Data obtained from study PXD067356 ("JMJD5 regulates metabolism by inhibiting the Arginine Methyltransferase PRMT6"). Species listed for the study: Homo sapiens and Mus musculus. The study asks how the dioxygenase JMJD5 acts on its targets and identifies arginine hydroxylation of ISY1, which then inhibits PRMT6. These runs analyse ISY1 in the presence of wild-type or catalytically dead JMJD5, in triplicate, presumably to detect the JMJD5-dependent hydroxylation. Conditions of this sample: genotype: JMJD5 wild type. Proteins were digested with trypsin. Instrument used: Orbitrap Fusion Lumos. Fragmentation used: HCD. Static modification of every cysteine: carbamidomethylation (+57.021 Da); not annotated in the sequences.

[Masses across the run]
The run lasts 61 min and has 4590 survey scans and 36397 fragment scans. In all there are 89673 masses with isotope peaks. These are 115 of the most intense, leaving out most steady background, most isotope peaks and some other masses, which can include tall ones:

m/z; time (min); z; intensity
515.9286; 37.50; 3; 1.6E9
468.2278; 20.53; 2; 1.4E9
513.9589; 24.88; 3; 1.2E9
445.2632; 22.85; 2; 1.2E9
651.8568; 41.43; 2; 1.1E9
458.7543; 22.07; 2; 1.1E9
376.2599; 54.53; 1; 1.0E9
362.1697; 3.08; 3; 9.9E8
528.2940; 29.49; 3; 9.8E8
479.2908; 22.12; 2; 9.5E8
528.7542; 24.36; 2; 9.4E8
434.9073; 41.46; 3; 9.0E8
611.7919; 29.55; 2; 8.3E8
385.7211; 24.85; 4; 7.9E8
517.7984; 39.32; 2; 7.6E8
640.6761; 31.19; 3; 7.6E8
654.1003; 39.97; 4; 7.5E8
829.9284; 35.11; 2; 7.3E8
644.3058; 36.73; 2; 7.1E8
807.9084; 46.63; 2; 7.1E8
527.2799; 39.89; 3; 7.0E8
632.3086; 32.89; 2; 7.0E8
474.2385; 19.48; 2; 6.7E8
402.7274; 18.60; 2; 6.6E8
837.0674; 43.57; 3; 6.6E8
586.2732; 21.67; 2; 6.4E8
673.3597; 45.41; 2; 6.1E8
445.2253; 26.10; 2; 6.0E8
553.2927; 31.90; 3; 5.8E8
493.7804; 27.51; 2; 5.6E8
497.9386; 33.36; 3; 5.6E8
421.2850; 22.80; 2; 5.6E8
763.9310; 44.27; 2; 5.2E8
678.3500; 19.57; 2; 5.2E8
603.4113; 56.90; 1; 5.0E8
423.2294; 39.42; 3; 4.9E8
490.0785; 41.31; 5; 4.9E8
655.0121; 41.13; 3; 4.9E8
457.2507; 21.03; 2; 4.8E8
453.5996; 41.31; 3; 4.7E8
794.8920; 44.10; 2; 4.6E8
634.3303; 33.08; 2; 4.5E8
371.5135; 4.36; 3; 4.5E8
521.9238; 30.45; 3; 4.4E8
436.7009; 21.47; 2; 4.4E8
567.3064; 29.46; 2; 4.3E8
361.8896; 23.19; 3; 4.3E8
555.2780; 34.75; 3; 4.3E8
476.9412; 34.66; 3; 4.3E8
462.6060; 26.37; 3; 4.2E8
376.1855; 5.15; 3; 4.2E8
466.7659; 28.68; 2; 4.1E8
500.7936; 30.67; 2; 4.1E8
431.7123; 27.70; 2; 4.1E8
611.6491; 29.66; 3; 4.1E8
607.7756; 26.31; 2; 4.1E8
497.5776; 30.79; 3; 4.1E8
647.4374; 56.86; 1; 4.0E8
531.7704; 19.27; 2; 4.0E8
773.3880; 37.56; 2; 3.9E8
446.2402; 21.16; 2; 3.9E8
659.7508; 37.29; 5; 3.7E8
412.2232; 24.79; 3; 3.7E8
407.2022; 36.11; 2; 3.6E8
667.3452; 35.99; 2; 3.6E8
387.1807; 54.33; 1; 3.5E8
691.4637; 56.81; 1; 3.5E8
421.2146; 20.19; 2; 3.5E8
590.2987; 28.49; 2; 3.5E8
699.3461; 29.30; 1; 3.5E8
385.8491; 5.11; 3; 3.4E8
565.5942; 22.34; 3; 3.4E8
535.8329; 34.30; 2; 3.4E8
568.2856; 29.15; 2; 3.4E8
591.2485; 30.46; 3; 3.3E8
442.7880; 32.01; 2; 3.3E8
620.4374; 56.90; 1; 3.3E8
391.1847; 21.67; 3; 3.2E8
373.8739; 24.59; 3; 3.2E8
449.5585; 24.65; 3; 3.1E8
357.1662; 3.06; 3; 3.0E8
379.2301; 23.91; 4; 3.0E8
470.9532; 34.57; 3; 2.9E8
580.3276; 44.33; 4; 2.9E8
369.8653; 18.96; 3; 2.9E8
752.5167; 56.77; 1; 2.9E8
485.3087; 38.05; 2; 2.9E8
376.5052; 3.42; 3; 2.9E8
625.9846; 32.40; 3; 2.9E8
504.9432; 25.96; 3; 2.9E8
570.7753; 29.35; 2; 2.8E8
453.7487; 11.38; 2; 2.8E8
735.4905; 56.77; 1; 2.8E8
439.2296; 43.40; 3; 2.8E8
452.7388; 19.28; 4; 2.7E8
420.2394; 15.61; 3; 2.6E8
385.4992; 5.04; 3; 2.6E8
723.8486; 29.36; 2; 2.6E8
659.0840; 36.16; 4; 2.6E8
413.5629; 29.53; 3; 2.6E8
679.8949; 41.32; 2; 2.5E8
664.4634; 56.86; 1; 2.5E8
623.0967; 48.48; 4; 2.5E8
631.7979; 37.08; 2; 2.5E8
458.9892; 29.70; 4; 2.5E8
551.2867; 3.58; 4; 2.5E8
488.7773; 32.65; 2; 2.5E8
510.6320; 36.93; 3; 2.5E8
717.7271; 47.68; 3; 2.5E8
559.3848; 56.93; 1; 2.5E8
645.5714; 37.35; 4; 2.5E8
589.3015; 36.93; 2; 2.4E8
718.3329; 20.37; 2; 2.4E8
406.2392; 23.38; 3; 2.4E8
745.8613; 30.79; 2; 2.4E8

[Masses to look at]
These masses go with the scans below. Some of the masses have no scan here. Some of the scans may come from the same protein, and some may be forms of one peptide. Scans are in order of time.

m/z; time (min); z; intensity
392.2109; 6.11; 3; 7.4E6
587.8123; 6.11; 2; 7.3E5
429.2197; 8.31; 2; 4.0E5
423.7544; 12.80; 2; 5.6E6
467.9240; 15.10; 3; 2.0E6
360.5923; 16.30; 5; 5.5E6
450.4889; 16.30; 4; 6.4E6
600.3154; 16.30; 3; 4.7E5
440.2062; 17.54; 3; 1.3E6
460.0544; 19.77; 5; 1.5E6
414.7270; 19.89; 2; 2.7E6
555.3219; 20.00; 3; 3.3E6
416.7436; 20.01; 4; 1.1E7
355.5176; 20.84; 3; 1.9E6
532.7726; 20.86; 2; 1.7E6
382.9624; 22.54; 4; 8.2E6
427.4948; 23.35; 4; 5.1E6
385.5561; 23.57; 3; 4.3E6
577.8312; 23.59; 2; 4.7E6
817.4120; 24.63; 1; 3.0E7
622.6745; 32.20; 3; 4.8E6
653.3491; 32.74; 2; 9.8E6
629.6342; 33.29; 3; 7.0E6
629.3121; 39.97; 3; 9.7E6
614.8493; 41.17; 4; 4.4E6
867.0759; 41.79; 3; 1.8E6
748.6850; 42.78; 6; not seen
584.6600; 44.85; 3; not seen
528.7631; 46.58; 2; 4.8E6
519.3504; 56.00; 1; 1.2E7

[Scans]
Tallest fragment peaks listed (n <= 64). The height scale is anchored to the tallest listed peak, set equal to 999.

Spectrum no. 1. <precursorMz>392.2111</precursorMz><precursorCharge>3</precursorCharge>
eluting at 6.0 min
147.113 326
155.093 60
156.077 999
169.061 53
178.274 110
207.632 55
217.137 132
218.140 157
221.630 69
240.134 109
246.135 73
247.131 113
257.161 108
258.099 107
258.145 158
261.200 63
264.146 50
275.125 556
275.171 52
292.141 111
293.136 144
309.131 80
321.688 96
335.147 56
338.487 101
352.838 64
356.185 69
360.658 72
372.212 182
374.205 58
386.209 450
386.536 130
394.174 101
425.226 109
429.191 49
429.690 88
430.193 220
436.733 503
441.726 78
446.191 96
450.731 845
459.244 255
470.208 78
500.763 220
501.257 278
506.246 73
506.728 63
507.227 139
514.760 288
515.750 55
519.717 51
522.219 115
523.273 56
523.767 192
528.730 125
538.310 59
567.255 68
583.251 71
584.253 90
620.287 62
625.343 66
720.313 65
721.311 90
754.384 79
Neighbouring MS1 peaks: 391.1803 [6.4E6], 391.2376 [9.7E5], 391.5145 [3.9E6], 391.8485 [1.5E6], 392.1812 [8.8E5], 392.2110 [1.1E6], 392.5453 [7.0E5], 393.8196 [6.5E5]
Explained peaks: 147.113 is y1 +K, 275.171 is y2 +Q, 620.287 is y5 +SEE, 221.630 is b3++ +RRE, 321.688 is b5++ +LS, 386.209 is b6++ +E, 450.731 is b7++ +E, 514.760 is b8++ +Q, 257.161 is y2-H2O, 258.145 is y2-NH3, 425.226 is b3-NH3, 538.310 is b4-NH3, 625.343 is b5-NH3, 754.384 is b6-NH3, 441.726 is b7-H2O++, 506.246 is b8-NH3++, 386.536 is precursor-NH3+++
Suggested sequence: RRELSEEQK (prob. 99%)

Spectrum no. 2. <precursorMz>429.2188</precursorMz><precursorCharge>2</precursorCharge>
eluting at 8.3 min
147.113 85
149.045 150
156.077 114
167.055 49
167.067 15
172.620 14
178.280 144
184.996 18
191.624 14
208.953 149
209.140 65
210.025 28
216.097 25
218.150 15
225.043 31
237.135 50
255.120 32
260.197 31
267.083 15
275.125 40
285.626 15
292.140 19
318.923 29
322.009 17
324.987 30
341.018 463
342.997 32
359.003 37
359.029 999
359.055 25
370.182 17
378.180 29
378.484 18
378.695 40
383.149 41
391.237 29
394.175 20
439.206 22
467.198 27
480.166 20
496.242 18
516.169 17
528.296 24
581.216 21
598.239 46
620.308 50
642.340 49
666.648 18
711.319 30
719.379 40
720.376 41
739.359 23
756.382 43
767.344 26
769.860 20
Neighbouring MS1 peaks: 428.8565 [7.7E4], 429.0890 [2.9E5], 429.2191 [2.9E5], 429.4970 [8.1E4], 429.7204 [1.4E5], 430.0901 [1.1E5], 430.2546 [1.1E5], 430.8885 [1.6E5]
Explained peaks: 147.113 is y1 +K, 260.197 is y2 +L, 391.237 is y3 +M, 528.296 is y4 +H, 642.340 is y5 +N, 756.382 is y6 +N, 378.695 is y6++, 216.097 is b2 +TN, 467.198 is b4 +NH, 598.239 is b5 +M, 711.319 is b6 +L, 739.359 is y6-NH3, 370.182 is y6-NH3++, 581.216 is b5-NH3, 439.206 is a4
Suggested sequence: TNNHMLK (prob. 90%)

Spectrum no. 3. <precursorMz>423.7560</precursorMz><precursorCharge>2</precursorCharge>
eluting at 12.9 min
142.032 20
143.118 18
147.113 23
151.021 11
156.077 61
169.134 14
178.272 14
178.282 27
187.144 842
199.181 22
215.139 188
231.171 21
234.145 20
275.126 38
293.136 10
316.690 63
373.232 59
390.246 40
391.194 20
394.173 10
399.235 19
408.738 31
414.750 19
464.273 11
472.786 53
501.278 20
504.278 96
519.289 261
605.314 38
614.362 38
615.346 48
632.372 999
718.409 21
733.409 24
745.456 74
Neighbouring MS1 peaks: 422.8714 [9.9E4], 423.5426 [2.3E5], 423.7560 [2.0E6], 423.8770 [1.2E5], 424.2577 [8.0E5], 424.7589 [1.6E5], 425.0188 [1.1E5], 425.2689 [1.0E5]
Explained peaks: 147.113 is y1 +K, 234.145 is y2 +S, 390.246 is y3 +R, 519.289 is y4 +E, 632.372 is y5 +I, 316.690 is y5++, 745.456 is y6 +L, 373.232 is y6++, 215.139 is b2 +TL, 501.278 is y4-H2O, 614.362 is y5-H2O, 615.346 is y5-NH3, 187.144 is a2, 414.750 is precursor-H2O++, 399.235 is internal IER
Suggested sequence: TLIERSK (prob. 99%)

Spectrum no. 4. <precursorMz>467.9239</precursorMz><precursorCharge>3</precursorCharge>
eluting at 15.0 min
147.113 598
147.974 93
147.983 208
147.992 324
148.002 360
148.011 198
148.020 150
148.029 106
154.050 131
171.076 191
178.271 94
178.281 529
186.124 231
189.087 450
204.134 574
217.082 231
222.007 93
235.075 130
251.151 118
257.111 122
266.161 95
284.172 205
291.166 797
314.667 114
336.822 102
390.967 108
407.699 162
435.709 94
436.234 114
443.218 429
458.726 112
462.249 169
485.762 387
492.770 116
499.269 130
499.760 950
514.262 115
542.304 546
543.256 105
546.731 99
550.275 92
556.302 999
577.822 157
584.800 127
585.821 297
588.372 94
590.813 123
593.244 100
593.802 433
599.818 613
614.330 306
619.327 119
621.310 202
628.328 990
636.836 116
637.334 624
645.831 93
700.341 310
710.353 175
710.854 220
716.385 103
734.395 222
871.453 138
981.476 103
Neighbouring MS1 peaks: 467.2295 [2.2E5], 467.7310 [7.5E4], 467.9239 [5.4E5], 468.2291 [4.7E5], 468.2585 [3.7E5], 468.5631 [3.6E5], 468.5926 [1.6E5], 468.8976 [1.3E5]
Explained peaks: 147.113 is y1 +K, 204.134 is y2 +G, 291.166 is y3 +S, 588.372 is y6 +AII, 628.328 is b5, 314.667 is b5++, 407.699 is b7++ +GE, 443.218 is b8++ +A, 499.760 is b9++ +I, 556.302 is b10++ +I, 599.818 is b11++ +S, 186.124 is y2-H2O, 614.330 is y12-H2O++, 590.813 is b11-H2O++, 619.327 is b12-H2O++, 462.249 is precursor-NH3+++
Suggested sequence: RNNSRGEAIISGK (prob. 99%)
Probable co-eluting peptide: SESDIHLAEHHK [z=3] - 217.082 is b2, 284.172 is y2, 550.275 is y4, 621.310 is y5, 734.395 is y6, 871.453 is y7

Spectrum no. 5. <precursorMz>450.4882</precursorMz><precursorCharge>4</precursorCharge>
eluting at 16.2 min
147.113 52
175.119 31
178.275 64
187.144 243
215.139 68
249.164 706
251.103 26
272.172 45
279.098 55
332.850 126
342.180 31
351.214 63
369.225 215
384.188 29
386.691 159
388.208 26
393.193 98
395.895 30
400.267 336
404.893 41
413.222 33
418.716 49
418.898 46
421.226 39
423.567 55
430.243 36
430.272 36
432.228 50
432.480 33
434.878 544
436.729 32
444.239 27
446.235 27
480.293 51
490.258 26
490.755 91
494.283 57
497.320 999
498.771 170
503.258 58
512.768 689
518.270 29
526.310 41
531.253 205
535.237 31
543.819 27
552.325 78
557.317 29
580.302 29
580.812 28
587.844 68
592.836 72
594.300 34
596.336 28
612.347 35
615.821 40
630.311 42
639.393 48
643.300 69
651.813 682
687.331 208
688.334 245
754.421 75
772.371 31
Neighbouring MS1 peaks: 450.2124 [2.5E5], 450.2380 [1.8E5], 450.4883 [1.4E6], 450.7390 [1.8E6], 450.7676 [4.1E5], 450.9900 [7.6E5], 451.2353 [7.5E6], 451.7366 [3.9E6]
Explained peaks: 147.113 is y1 +K, 400.267 is y3 +PR, 497.320 is y4 +P, 249.164 is y4++, 612.347 is y5 +D, 388.208 is y6++ +Y, 423.567 is y10+++, 490.258 is y12+++ +AE, 531.253 is b5, 444.239 is b8++ +VRT, 512.768 is b9++ +H, 342.180 is b9+++, 594.300 is b10++ +Y, 651.813 is b11++ +D, 434.878 is b11+++, 480.293 is y4-NH3, 643.300 is b11-NH3++, 503.258 is a5, 446.235 is precursor-NH3++++, 251.103 is internal YD-CO, 279.098 is internal YD, 351.214 is internal PPR, 494.283 is internal VRTH
Suggested sequence: SSRAEVRTHYDPPRK (prob. 99%)

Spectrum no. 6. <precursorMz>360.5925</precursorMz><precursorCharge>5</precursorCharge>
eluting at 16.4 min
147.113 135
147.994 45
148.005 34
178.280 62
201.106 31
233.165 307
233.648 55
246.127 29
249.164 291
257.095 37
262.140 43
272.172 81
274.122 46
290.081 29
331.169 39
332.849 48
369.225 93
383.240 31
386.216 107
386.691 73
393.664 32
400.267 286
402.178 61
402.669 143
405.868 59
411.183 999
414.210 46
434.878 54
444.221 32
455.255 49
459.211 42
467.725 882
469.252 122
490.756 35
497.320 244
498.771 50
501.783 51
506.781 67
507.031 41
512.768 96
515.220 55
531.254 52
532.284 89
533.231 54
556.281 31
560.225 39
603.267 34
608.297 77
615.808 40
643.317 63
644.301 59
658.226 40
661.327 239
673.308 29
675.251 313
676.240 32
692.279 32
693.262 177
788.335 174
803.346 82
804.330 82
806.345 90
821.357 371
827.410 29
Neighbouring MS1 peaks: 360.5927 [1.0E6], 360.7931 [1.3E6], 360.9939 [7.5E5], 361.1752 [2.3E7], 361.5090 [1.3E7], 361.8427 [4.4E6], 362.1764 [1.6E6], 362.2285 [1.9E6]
The same neutral mass as scan 5, in a different charge state and at about the same time. Recurring here: scan 5's b5, b9++, b11+++, y1, y3, y4 and y4++.
Explained peaks: 147.113 is y1 +K, 400.267 is y3 +PR, 497.320 is y4 +P, 249.164 is y4++, 331.169 is b3 +SSR, 531.254 is b5 +AE, 512.768 is b9++, 434.878 is b11+++ +YD, 383.240 is y3-NH3
Suggested sequence: SSRAEVRTHYDPPRK (prob. 90%)

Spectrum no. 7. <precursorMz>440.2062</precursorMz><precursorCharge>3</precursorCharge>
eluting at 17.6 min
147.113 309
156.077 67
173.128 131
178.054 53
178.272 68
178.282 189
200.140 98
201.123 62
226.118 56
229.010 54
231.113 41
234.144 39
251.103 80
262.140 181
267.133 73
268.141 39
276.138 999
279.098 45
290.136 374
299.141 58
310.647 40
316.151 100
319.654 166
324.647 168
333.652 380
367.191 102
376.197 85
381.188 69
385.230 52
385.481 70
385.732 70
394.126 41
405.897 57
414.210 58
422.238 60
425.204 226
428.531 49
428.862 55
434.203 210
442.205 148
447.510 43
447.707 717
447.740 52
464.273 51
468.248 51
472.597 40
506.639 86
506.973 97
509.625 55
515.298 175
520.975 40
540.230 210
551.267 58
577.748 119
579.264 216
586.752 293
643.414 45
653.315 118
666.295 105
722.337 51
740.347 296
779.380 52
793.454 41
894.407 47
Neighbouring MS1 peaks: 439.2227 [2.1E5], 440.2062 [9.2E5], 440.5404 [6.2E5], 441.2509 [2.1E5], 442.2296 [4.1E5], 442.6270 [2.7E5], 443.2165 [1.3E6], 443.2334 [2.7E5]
Explained peaks: 147.113 is y1 +K, 262.140 is y2 +D, 425.204 is y3 +Y, 540.230 is y4 +D, 653.315 is y5 +L, 740.347 is y6 +S, 268.141 is b2 +[-17.0265]-QR, 442.205 is b4 +SS, 579.264 is b5 +H, 290.136 is b5++, 666.295 is b6 +S, 333.652 is b6++, 779.380 is b7 +L, 894.407 is b8 +D, 447.707 is b8++, 586.752 is b10++ +YD, 722.337 is y6-H2O, 324.647 is b6-H2O++, 381.188 is b7-H2O++, 577.748 is b10-H2O++, 414.210 is a4, 551.267 is a5, 434.203 is precursor-H2O+++, 173.128 is internal SL-CO, 201.123 is internal SL, 251.103 is internal DY-CO, 279.098 is internal DY, 316.151 is internal SLD, 394.126 is internal DYD
Suggested sequence: [-17.0265]-QRSSHSLDYDK (prob. 99%)

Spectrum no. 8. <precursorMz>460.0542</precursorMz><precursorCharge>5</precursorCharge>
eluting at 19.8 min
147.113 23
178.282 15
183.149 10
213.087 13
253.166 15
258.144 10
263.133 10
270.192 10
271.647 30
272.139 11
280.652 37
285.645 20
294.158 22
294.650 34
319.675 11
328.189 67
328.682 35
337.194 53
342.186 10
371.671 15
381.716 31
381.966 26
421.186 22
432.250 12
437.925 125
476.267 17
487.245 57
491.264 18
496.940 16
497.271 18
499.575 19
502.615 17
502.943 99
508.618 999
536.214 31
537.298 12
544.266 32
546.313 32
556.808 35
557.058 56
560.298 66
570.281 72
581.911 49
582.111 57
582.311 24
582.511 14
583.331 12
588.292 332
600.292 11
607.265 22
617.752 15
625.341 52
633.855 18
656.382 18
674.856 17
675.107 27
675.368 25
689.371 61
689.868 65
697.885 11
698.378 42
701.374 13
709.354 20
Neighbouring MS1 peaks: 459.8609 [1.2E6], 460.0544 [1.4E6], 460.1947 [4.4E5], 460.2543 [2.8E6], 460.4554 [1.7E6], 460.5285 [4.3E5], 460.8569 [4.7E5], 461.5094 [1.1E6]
Explained peaks: nothing assigned
Suggested sequence: unknown

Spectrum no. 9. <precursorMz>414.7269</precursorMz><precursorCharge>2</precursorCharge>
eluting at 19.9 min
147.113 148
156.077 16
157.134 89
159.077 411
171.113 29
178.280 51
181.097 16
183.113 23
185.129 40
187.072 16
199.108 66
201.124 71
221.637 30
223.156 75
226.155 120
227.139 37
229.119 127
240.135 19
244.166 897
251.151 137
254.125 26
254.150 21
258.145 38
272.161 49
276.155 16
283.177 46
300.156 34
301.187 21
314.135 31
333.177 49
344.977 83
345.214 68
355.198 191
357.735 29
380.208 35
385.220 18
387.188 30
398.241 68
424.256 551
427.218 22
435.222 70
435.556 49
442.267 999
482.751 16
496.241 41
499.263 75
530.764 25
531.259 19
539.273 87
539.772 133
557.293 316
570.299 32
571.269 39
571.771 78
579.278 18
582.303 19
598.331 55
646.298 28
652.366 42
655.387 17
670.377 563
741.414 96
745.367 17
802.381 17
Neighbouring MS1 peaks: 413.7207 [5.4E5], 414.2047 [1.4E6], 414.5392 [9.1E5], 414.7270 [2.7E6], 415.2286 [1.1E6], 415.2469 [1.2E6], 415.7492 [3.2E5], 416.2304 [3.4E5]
Explained peaks: 147.113 is y1 +K, 244.166 is y2 +P, 345.214 is y3 +T, 442.267 is y4 +P, 221.637 is y4++, 557.293 is y5 +D, 670.377 is y6 +L, 741.414 is y7 +A, 159.077 is b2 +SA, 272.161 is b3 +L, 387.188 is b4 +D, 226.155 is y2-H2O, 227.139 is y2-NH3, 424.256 is y4-H2O, 652.366 is y6-H2O, 254.150 is b3-H2O, 157.134 is internal AL-CO, 171.113 is internal PT-CO, 181.097 is internal PT-H2O, 185.129 is internal AL, 199.108 is internal PT, 201.124 is internal LD-CO, 229.119 is internal LD, 300.156 is internal ALD, 314.135 is internal DPT, 427.218 is internal LDPT
Suggested sequence: SALDPTPK (prob. 99%)

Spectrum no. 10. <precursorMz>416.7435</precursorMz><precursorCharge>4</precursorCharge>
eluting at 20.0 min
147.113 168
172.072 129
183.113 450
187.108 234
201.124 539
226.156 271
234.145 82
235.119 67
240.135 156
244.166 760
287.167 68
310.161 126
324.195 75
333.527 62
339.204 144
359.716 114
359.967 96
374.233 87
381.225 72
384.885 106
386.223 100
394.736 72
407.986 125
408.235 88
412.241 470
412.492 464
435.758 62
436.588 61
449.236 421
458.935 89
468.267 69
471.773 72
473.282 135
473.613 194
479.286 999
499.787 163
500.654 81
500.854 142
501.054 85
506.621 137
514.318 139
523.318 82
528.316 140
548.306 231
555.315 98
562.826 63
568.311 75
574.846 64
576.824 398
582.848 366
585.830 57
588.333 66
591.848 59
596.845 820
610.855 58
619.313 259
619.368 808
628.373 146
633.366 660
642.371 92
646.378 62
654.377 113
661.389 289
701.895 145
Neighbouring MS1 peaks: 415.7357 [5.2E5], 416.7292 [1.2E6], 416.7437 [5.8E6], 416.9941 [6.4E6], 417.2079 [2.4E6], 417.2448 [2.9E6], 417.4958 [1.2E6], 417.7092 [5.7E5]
Explained peaks: 147.113 is y1 +K, 244.166 is y2 +P, 381.225 is y3 +H, 523.318 is y9++, 591.848 is y10++ +H, 479.286 is y12+++ +PR, 359.716 is y12++++, 585.830 is b10++, 642.371 is b11++ +I, 506.621 is b13+++ +HP, 226.156 is y2-H2O, 661.389 is y11-NH3++, 435.758 is b7-H2O++, 499.787 is b8-H2O++, 576.824 is b10-H2O++, 633.366 is b11-H2O++, 701.895 is b12-H2O++, 201.124 is a2, 412.241 is precursor-H2O++++, 412.492 is precursor-NH3++++, 235.119 is internal HP, 359.967 is y12++++ iso1
Suggested sequence: EVPRHLRQPGIHPK (prob. 99%)

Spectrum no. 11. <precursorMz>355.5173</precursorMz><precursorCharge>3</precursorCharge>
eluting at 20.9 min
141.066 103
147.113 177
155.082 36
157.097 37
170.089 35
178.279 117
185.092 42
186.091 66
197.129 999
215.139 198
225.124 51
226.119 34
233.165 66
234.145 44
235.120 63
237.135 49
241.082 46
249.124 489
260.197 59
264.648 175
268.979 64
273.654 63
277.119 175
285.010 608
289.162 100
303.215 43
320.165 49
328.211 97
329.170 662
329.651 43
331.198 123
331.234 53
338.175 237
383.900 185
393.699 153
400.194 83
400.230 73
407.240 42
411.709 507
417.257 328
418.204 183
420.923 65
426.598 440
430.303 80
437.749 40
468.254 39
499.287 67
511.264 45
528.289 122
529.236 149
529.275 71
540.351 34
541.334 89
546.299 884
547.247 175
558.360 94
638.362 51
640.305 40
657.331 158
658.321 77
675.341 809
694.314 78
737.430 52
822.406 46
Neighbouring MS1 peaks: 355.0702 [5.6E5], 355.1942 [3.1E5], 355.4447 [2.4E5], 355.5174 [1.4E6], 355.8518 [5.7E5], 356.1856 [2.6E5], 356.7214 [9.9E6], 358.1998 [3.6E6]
Explained peaks: 147.113 is y1 +K, 303.215 is y2 +R, 417.257 is y3 +N, 546.299 is y4 +E, 273.654 is y4++, 675.341 is y5 +E, 338.175 is y5++, 822.406 is y6 +F, 411.709 is y6++, 468.254 is y7++ +L, 400.230 is y3-NH3, 528.289 is y4-H2O, 529.275 is y4-NH3, 264.648 is y4-H2O++, 657.331 is y5-H2O, 658.321 is y5-NH3, 329.170 is y5-H2O++, 225.124 is b2-H2O, 215.139 is a2, 249.124 is internal FE-CO, 277.119 is internal FE, 400.194 is internal ENR, 529.236 is internal EENR
Suggested sequence: ELFEENRK (prob. 99%)

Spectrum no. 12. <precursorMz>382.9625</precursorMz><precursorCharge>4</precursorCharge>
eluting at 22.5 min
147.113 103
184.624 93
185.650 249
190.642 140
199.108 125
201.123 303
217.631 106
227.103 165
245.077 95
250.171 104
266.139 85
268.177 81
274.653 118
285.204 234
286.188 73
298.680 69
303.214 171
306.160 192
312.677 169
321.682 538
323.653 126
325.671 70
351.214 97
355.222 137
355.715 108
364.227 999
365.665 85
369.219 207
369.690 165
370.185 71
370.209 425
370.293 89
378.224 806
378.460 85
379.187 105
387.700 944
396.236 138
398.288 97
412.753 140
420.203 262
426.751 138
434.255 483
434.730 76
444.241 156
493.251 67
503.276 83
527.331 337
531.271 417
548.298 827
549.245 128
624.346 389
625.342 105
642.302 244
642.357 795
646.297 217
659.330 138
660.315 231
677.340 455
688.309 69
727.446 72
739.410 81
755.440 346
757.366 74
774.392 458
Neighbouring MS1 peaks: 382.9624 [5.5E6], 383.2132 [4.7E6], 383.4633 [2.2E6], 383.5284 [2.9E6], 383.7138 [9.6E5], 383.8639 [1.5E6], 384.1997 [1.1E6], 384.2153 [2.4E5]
Explained peaks: 147.113 is y1 +K, 303.214 is y2 +R, 434.255 is y3 +M, 217.631 is y3++, 548.298 is y4 +N, 274.653 is y4++, 677.340 is y5 +E, 774.392 is y6 +P, 387.700 is y6++, 444.241 is y7++ +L, 285.204 is b2 +RK, 398.288 is b3 +L, 527.331 is b4 +E, 642.357 is b5 +D, 321.682 is b5++, 755.440 is b6 +L, 378.224 is b6++, 426.751 is b7++ +P, 286.188 is y2-NH3, 531.271 is y4-NH3, 266.139 is y4-NH3++, 659.330 is y5-H2O, 660.315 is y5-NH3, 757.366 is y6-NH3, 379.187 is y6-NH3++, 268.177 is b2-NH3, 190.642 is b3-H2O++, 624.346 is b5-H2O, 312.677 is b5-H2O++, 369.219 is b6-H2O++, 370.293 is a3, 727.446 is a6, 378.460 is precursor-H2O++++, 199.108 is internal PE-CO, 227.103 is internal PE, 245.077 is internal ED
Suggested sequence: RKLEDLPENMRK (prob. 99%)

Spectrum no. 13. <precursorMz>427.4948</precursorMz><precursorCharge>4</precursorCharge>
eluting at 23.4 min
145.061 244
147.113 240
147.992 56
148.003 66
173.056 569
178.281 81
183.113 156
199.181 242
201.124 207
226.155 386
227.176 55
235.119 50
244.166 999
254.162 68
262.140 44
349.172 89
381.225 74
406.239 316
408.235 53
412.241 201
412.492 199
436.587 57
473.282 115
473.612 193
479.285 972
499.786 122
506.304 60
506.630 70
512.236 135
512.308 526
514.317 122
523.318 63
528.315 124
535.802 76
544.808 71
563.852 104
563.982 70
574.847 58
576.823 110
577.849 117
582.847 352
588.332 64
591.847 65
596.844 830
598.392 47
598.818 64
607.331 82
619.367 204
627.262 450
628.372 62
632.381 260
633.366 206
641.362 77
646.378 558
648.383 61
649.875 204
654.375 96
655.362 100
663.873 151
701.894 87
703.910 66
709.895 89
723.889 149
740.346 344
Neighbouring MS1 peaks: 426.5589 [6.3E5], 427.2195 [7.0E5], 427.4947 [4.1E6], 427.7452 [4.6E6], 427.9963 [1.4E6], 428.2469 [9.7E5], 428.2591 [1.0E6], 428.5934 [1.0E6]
Compared with scan 10, this peptide measures about 43.01 Da heavier. Recurring here: scan 10's y1, y2, y3, y9++, y10++ and y12+++. Moved by the same mass, divided by the ion's charge: scan 10's b10++ to 607.331, b11++ to 663.873.
Explained peaks: 147.113 is y1 +K, 244.166 is y2 +P, 381.225 is y3 +H, 648.383 is y6 +PGI, 523.318 is y9++ +LRQ, 591.847 is y10++ +H, 479.285 is y12+++ +PR, 512.308 is y13+++ +V, 173.056 is b1 +[+43.0058]-E, 607.331 is b10++, 663.873 is b11++ +I, 226.155 is y2-H2O, 598.818 is b10-NH3++, 655.362 is b11-NH3++, 723.889 is b12-NH3++, 145.061 is a1
Suggested sequence: [+43.0058]-EVPRHLRQPGIHPK (prob. 80%); or other (prob. 20%)

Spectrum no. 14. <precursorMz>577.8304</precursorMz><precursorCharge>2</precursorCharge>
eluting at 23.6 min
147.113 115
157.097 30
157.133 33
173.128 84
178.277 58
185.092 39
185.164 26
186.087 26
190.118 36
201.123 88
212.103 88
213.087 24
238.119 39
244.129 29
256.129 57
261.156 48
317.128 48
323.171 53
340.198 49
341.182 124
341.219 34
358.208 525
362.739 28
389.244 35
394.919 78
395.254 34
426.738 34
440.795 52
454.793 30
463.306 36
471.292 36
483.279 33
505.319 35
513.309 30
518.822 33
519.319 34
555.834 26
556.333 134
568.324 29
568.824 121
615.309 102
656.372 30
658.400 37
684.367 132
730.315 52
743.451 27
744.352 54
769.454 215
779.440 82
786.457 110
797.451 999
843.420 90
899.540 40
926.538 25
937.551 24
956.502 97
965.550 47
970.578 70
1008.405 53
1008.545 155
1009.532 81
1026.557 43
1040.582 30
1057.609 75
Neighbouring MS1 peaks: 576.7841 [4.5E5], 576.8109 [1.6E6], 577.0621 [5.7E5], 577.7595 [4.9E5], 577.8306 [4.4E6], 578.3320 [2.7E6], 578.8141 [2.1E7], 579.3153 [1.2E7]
Explained peaks: 147.113 is y1 +K, 261.156 is y2 +N, 358.208 is y3 +P, 471.292 is y4 +I, 926.538 is y8, 513.309 is y9++ +V, 684.367 is b6, 797.451 is b7 +I, 1008.545 is b9 +PN, 244.129 is y2-NH3, 340.198 is y3-H2O, 341.182 is y3-NH3, 779.440 is b7-H2O, 201.123 is a2, 656.372 is a6, 769.454 is a7, 568.824 is precursor-H2O++, 212.103 is internal PN
Suggested sequence: EVERGIIPNK (prob. 99%)
Probable co-eluting peptide: TVIVEPQGGEK [z=2] - 615.309 is y6, 744.352 is y7, 843.420 is y8, 956.502 is y9

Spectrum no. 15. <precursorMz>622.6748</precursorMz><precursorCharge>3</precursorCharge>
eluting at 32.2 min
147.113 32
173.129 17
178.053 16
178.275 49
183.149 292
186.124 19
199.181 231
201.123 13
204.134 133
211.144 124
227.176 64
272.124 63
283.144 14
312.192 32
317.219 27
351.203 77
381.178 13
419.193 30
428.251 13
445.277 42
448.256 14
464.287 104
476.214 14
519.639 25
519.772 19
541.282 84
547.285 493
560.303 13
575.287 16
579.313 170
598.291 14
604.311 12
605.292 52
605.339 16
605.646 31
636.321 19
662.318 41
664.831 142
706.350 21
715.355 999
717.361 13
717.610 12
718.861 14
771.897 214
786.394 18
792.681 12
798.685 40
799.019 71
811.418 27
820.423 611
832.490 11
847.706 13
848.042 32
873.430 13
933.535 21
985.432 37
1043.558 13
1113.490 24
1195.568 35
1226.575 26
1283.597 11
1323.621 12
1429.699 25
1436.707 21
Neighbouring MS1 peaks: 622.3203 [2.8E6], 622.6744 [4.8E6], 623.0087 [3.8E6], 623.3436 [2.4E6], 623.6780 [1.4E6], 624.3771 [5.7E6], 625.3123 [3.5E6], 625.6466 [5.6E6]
Explained peaks: 147.113 is y1 +K, 204.134 is y2 +G, 317.219 is y3 +L, 445.277 is y4 +Q, 560.303 is y5 +D, 786.394 is y7 +PE, 873.430 is y8 +S, 636.321 is y12++, 664.831 is y13++ +G, 1429.699 is y14 +T, 715.355 is y14++, 771.897 is y15++ +I, 820.423 is y16++ +P, 547.285 is y16+++, 227.176 is b2 +LI, 186.124 is y2-H2O, 428.251 is y4-NH3, 706.350 is y14-H2O++, 811.418 is y16-H2O++, 199.181 is a2, 183.149 is internal IP-CO, 211.144 is internal IP, 312.192 is internal PIT
Suggested sequence: LIPITGGNARSPEDQLGK (prob. 99%)

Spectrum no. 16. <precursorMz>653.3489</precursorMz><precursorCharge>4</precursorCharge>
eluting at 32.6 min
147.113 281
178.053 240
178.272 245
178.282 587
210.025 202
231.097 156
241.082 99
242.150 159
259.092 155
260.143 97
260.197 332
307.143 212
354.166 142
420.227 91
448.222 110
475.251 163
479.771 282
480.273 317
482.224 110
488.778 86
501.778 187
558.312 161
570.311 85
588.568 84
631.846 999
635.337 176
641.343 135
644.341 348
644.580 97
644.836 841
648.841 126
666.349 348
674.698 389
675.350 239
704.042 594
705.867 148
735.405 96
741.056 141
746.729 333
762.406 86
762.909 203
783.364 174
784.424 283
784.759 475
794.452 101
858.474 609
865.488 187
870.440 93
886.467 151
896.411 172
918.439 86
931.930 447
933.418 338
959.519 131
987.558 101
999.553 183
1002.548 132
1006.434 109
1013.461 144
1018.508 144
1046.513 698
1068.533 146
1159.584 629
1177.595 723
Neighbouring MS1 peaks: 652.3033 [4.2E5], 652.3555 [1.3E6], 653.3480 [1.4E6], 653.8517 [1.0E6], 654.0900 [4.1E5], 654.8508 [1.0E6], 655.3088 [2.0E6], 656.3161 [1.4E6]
Explained peaks: 147.113 is y1 +K, 794.452 is y7, 865.488 is y8 +A, 1002.548 is y9 +H, 501.778 is y9++, 570.311 is y10++ +H, 641.343 is y12++ +AA, 705.867 is y13++ +E, 762.406 is y14++ +L, 870.440 is y16++ +SE, 666.349 is y18+++ +TR, 704.042 is y19+++ +L, 746.729 is y20+++ +Q, 784.424 is y21+++ +L, 588.568 is y21++++, 259.092 is b2 +EE, 241.082 is b2-H2O, 354.166 is b3-H2O, 482.224 is b4-H2O, 1068.533 is b9-H2O, 231.097 is a2, 762.909 is y14++ iso1, 784.759 is y21+++ iso1
Suggested sequence: EELQLTRSELEAAHHASAVRFSK selected as M+1 (prob. 90%)

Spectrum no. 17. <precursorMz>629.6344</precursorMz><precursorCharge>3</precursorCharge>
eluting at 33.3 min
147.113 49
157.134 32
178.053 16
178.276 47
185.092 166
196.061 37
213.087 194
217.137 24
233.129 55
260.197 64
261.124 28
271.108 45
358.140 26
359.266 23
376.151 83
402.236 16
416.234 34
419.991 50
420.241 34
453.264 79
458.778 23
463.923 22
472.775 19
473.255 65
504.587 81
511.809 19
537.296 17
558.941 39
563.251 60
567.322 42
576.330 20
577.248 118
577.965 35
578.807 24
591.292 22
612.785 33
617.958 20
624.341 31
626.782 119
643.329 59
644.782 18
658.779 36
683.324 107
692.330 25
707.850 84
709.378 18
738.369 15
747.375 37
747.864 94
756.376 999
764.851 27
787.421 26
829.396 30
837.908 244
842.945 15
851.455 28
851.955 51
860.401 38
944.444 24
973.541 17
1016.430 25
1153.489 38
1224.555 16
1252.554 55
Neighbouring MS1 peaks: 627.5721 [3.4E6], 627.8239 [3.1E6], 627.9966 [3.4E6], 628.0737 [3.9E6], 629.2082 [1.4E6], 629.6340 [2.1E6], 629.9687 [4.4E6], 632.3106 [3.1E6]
Explained peaks: 147.113 is y1 +K, 260.197 is y2 +L, 359.266 is y3 +V, 578.807 is y9++, 643.329 is y10++ +E, 707.850 is y11++ +E, 756.376 is y12++ +P, 504.587 is y12+++, 837.908 is y13++ +Y, 558.941 is y13+++, 591.292 is y14+++ +P, 213.087 is b2 +DP, 376.151 is b3 +Y, 747.375 is y12-H2O++, 747.864 is y12-NH3++, 829.396 is y13-NH3++, 358.140 is b3-H2O, 185.092 is a2, 233.129 is internal PY-CO, 261.124 is internal PY
Suggested sequence: DPYPEEMMRQNHVLK (prob. 99%)

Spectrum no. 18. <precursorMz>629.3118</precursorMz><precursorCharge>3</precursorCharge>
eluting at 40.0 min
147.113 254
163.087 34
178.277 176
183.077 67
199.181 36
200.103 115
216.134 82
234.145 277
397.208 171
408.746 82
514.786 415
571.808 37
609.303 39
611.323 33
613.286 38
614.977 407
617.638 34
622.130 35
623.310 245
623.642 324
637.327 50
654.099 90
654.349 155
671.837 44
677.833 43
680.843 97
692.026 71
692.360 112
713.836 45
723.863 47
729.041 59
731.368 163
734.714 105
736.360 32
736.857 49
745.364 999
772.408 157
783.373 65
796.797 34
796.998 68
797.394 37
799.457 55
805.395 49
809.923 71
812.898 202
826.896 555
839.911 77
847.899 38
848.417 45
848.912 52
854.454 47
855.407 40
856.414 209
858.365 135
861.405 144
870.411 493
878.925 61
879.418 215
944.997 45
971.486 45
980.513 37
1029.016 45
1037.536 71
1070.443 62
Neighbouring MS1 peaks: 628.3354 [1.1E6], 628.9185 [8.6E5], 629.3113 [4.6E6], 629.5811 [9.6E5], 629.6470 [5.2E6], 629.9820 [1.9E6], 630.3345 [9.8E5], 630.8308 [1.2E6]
Explained peaks: 147.113 is y1 +K, 234.145 is y2 +S, 397.208 is y3 +Y, 613.286 is y5 +SE, 858.365 is y7 +NM, 1070.443 is y9 +PD, 713.836 is y12++ +SIR, 408.746 is b6++, 514.786 is b8++ +PD, 571.808 is b9++ +N, 637.327 is b10++ +M, 680.843 is b11++ +S, 745.364 is b12++ +E, 826.896 is b13++ +Y, 870.411 is b14++ +S, 216.134 is y2-H2O, 783.373 is y13-NH3++, 839.911 is y14-NH3++, 799.457 is b6-NH3, 671.837 is b11-H2O++, 736.360 is b12-H2O++, 736.857 is b12-NH3++, 861.405 is b14-H2O++, 163.087 is a1, 623.310 is precursor-H2O+++, 623.642 is precursor-NH3+++
Suggested sequence: [+43.0058]-FLRSIRPDNMSEYSK (prob. 75%); or other (prob. 25%)

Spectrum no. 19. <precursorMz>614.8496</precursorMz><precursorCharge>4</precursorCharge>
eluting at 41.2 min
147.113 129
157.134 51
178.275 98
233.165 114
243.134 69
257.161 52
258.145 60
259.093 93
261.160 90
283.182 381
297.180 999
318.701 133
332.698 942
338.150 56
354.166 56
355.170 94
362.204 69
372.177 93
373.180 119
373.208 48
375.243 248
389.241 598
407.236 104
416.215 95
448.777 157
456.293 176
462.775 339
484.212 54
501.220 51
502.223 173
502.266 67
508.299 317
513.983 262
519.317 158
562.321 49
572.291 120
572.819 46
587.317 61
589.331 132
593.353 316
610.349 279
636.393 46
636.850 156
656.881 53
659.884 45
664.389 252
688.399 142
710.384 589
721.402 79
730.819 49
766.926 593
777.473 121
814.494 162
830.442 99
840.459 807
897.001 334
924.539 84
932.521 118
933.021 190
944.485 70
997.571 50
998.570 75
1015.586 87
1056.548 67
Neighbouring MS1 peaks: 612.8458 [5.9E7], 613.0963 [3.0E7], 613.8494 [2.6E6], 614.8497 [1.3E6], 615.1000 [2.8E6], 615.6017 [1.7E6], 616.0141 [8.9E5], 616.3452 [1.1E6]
Explained peaks: 147.113 is y1 +K, 362.204 is y3 +SQ, 562.321 is y5 +VT, 1015.586 is y9, 508.299 is y9++, 572.819 is y10++ +E, 636.850 is y11++ +Q, 710.384 is y12++ +F, 766.926 is y13++ +L, 840.459 is y14++ +F, 897.001 is y15++ +L, 932.521 is y16++ +A, 456.293 is b4, 593.353 is b5 +H, 297.180 is b5++, 664.389 is b6 +A, 332.698 is b6++, 777.473 is b7 +L, 389.241 is b7++, 924.539 is b8 +F, 462.775 is b8++, 519.317 is b9++ +L, 656.881 is b11++ +FQ, 721.402 is b12++ +E, 997.571 is b17++, 257.161 is y2-H2O, 258.145 is y2-NH3, 373.208 is y7-NH3++, 998.570 is y9-NH3, 636.393 is a6, 610.349 is precursor-H2O++++, 233.165 is internal LF-CO, 261.160 is internal LF, 416.215 is internal VTSQ, 933.021 is y16++ iso1
Suggested sequence: SRVLHALFLFQEPRSIVTSQK (prob. 99%)

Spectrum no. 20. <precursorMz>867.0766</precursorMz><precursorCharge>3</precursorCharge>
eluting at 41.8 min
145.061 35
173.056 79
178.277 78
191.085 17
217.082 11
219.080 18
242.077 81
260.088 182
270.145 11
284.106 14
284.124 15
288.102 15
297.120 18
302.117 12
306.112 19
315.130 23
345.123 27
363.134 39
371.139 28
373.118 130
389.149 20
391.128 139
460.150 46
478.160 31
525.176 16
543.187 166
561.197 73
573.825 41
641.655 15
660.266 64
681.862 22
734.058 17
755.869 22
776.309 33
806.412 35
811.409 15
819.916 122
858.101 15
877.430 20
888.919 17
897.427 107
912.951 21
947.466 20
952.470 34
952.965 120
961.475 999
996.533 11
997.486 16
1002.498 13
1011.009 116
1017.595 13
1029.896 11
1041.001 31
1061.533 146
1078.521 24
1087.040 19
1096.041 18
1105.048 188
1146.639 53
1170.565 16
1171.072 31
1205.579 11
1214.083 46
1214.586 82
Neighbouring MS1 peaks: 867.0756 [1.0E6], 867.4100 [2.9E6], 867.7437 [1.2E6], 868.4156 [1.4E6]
Explained peaks: 1017.595 is y8, 1146.639 is y9 +E, 573.825 is y9++, 681.862 is y11++ +TD, 819.916 is y13++ +FE, 877.430 is y14++ +D, 912.951 is y15++ +A, 961.475 is y16++ +P, 1011.009 is y17++ +V, 1061.533 is y18++ +T, 1105.048 is y19++ +S, 1170.565 is y20++ +M, 1214.083 is y21++ +S, 173.056 is b1 +[+43.0058]-E, 260.088 is b2 +S, 391.128 is b3 +M, 478.160 is b4 +S, 811.409 is y13-NH3++, 952.470 is y16-H2O++, 952.965 is y16-NH3++, 1002.498 is y17-NH3++, 1096.041 is y19-H2O++, 1205.579 is y21-NH3++, 242.077 is b2-H2O, 373.118 is b3-H2O, 460.150 is b4-H2O, 561.197 is b5-H2O, 660.266 is b6-H2O, 145.061 is a1, 363.134 is a3, 191.085 is internal SM-CO, 217.082 is internal TD, 219.080 is internal SM, 284.124 is internal PAD, 288.102 is internal SMS-H2O, 306.112 is internal SMS, 1171.072 is y20++ iso1, 1214.586 is y21++ iso1
Suggested sequence: [+43.0058]-ESMSTVPADFETDESVLMRRQK (prob. 90%)

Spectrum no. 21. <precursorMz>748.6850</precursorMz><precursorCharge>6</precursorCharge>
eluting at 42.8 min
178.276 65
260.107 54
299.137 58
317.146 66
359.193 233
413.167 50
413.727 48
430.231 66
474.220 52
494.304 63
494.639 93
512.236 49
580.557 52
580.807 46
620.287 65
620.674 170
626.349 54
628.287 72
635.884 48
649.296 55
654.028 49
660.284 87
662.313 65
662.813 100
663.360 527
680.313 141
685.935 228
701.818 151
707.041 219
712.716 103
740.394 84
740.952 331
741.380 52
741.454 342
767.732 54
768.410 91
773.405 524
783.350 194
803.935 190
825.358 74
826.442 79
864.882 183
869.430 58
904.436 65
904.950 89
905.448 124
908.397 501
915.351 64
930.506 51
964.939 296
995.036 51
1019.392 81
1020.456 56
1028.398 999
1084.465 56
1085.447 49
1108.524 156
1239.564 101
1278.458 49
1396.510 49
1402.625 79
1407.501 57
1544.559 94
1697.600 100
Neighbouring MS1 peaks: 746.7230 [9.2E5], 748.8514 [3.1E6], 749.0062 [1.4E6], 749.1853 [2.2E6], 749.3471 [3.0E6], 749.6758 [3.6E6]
Explained peaks: 359.193 is y3 +PDK, 474.220 is y4 +D, 660.284 is y6 +GE, 1278.458 is y12, 1407.501 is y13 +E, 1544.559 is y14 +H, 915.351 is y17++ +DAV, 1028.398 is y19++ +PE, 685.935 is y19+++, 768.410 is b12++, 803.935 is b13++ +A, 930.506 is b16++ +PGV, 620.674 is b16+++, 663.360 is b17+++ +Q, 707.041 is b18+++ +M, 773.405 is b20+++ +QA, 260.107 is internal QM, 413.167 is internal PEDA, 512.236 is internal PEDAV, 649.296 is internal PEDAVH
Suggested sequence: QRLFENLRMLPHAPGVQMQAIPEDAVHEDSGDEDGEDPDK selected as M+1 (prob. 90%)

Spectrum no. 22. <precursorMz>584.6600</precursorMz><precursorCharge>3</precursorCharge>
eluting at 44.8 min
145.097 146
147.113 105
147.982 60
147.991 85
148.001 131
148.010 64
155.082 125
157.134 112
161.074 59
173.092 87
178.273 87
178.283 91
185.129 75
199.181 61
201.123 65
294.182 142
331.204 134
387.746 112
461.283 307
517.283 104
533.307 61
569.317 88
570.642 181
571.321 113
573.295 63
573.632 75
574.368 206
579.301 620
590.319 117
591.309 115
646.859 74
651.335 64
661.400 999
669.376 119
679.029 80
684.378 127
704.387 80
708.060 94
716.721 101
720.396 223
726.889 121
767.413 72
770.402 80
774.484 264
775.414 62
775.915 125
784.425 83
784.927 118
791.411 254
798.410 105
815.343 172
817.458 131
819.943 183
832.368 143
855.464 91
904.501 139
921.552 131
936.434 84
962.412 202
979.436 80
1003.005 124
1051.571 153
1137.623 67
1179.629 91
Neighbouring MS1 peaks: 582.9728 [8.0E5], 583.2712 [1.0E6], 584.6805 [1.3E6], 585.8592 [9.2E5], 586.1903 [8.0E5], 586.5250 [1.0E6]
Explained peaks: 147.113 is y1 +K, 591.309 is y4 +QCR, 704.387 is y5 +I, 904.501 is y7 +SL, 1051.571 is y8 +F, 1179.629 is y9 +Q, 590.319 is y9++, 646.859 is y10++ +L, 720.396 is y11++ +F, 784.425 is y12++ +Q, 819.943 is y13++ +A, 185.129 is b2 +IA, 573.295 is y4-H2O, 517.283 is y8-H2O++, 775.414 is y12-H2O++, 775.915 is y12-NH3++, 684.378 is b6-NH3, 157.134 is a2, 784.927 is y12++ iso1
Suggested sequence: IAQFLQFSLIQCRK (prob. 99%)

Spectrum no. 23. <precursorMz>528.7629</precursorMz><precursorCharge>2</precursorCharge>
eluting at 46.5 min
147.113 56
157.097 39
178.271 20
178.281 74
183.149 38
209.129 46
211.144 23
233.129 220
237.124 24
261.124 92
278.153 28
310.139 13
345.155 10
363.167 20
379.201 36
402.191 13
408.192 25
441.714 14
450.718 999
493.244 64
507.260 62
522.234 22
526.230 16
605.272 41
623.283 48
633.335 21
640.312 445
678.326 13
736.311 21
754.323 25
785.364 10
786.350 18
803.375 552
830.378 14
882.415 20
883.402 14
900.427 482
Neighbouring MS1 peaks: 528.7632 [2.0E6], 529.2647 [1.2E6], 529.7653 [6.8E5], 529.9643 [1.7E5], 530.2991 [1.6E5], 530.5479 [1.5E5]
Explained peaks: nothing assigned
Suggested sequence: unknown

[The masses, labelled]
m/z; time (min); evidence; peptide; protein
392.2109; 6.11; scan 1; RRELSEEQK; CETN3
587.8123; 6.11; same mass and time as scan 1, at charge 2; RRELSEEQK; CETN3
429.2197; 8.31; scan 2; TNNHMLK; PRP4K
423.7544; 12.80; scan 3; TLIERSK; TJP1 (or a close relative)
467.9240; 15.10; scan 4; RNNSRGEAIISGK; TASOR
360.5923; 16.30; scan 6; SSRAEVRTHYDPPRK; HNRNPH1 (or a close relative)
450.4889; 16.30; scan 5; SSRAEVRTHYDPPRK; HNRNPH1 (or a close relative)
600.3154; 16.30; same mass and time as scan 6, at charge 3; SSRAEVRTHYDPPRK; HNRNPH1 (or a close relative)
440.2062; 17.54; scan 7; [-17.0265]-QRSSHSLDYDK; TASOR
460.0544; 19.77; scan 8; no label; -
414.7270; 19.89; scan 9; SALDPTPK; TASOR
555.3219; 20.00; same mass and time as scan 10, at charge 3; EVPRHLRQPGIHPK; SLBP
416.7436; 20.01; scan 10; EVPRHLRQPGIHPK; SLBP
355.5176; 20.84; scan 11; ELFEENRK; TASOR
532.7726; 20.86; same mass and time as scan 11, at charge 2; ELFEENRK; TASOR
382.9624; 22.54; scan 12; RKLEDLPENMRK; TASOR
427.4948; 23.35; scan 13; [+43.0058]-EVPRHLRQPGIHPK (uncertain); SLBP, if the peptide is right
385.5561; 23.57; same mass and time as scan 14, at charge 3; EVERGIIPNK; TJP1
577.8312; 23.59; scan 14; EVERGIIPNK; TJP1
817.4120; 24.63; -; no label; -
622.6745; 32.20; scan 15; LIPITGGNARSPEDQLGK; TASOR
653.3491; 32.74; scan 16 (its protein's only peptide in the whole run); EELQLTRSELEAAHHASAVRFSK selected as M+1; DZIP1 (rests on one peptide)
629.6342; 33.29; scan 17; DPYPEEMMRQNHVLK; TJP1
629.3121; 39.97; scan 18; [+43.0058]-FLRSIRPDNMSEYSK (uncertain); HDAC2 (or a close relative), if the peptide is right
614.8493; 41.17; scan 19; SRVLHALFLFQEPRSIVTSQK; TASOR
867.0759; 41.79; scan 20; [+43.0058]-ESMSTVPADFETDESVLMRRQK; SLBP
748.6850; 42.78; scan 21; QRLFENLRMLPHAPGVQMQAIPEDAVHEDSGDEDGEDPDK selected as M+1; HDAC2
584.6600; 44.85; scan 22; IAQFLQFSLIQCRK; TASOR
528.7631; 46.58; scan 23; no label; -
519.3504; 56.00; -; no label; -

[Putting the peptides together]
- Scans 3, 14 and 17: 3 peptides of Tight junction protein 1 (TJP1, Q07157). These scans cover residues 247-253, 568-577 and 1006-1020 of its 1748 residues. 1 of the peptides could also come from a close relative.
- Scans 4, 7, 9, 11, 12, 15, 19 and 22: 8 peptides of Protein TASOR (TASOR, Q9UK61). These scans cover residues 267-274, 487-507, 527-540, 621-628, 655-678, 712-723 and 917-934 of its 1670 residues.
- Scans 10 and 20: 2 peptides of Histone RNA hairpin-binding protein (SLBP, Q14493). These scans cover residues 119-140 and 157-170 of its 270 residues. Scan 13 may belong here too.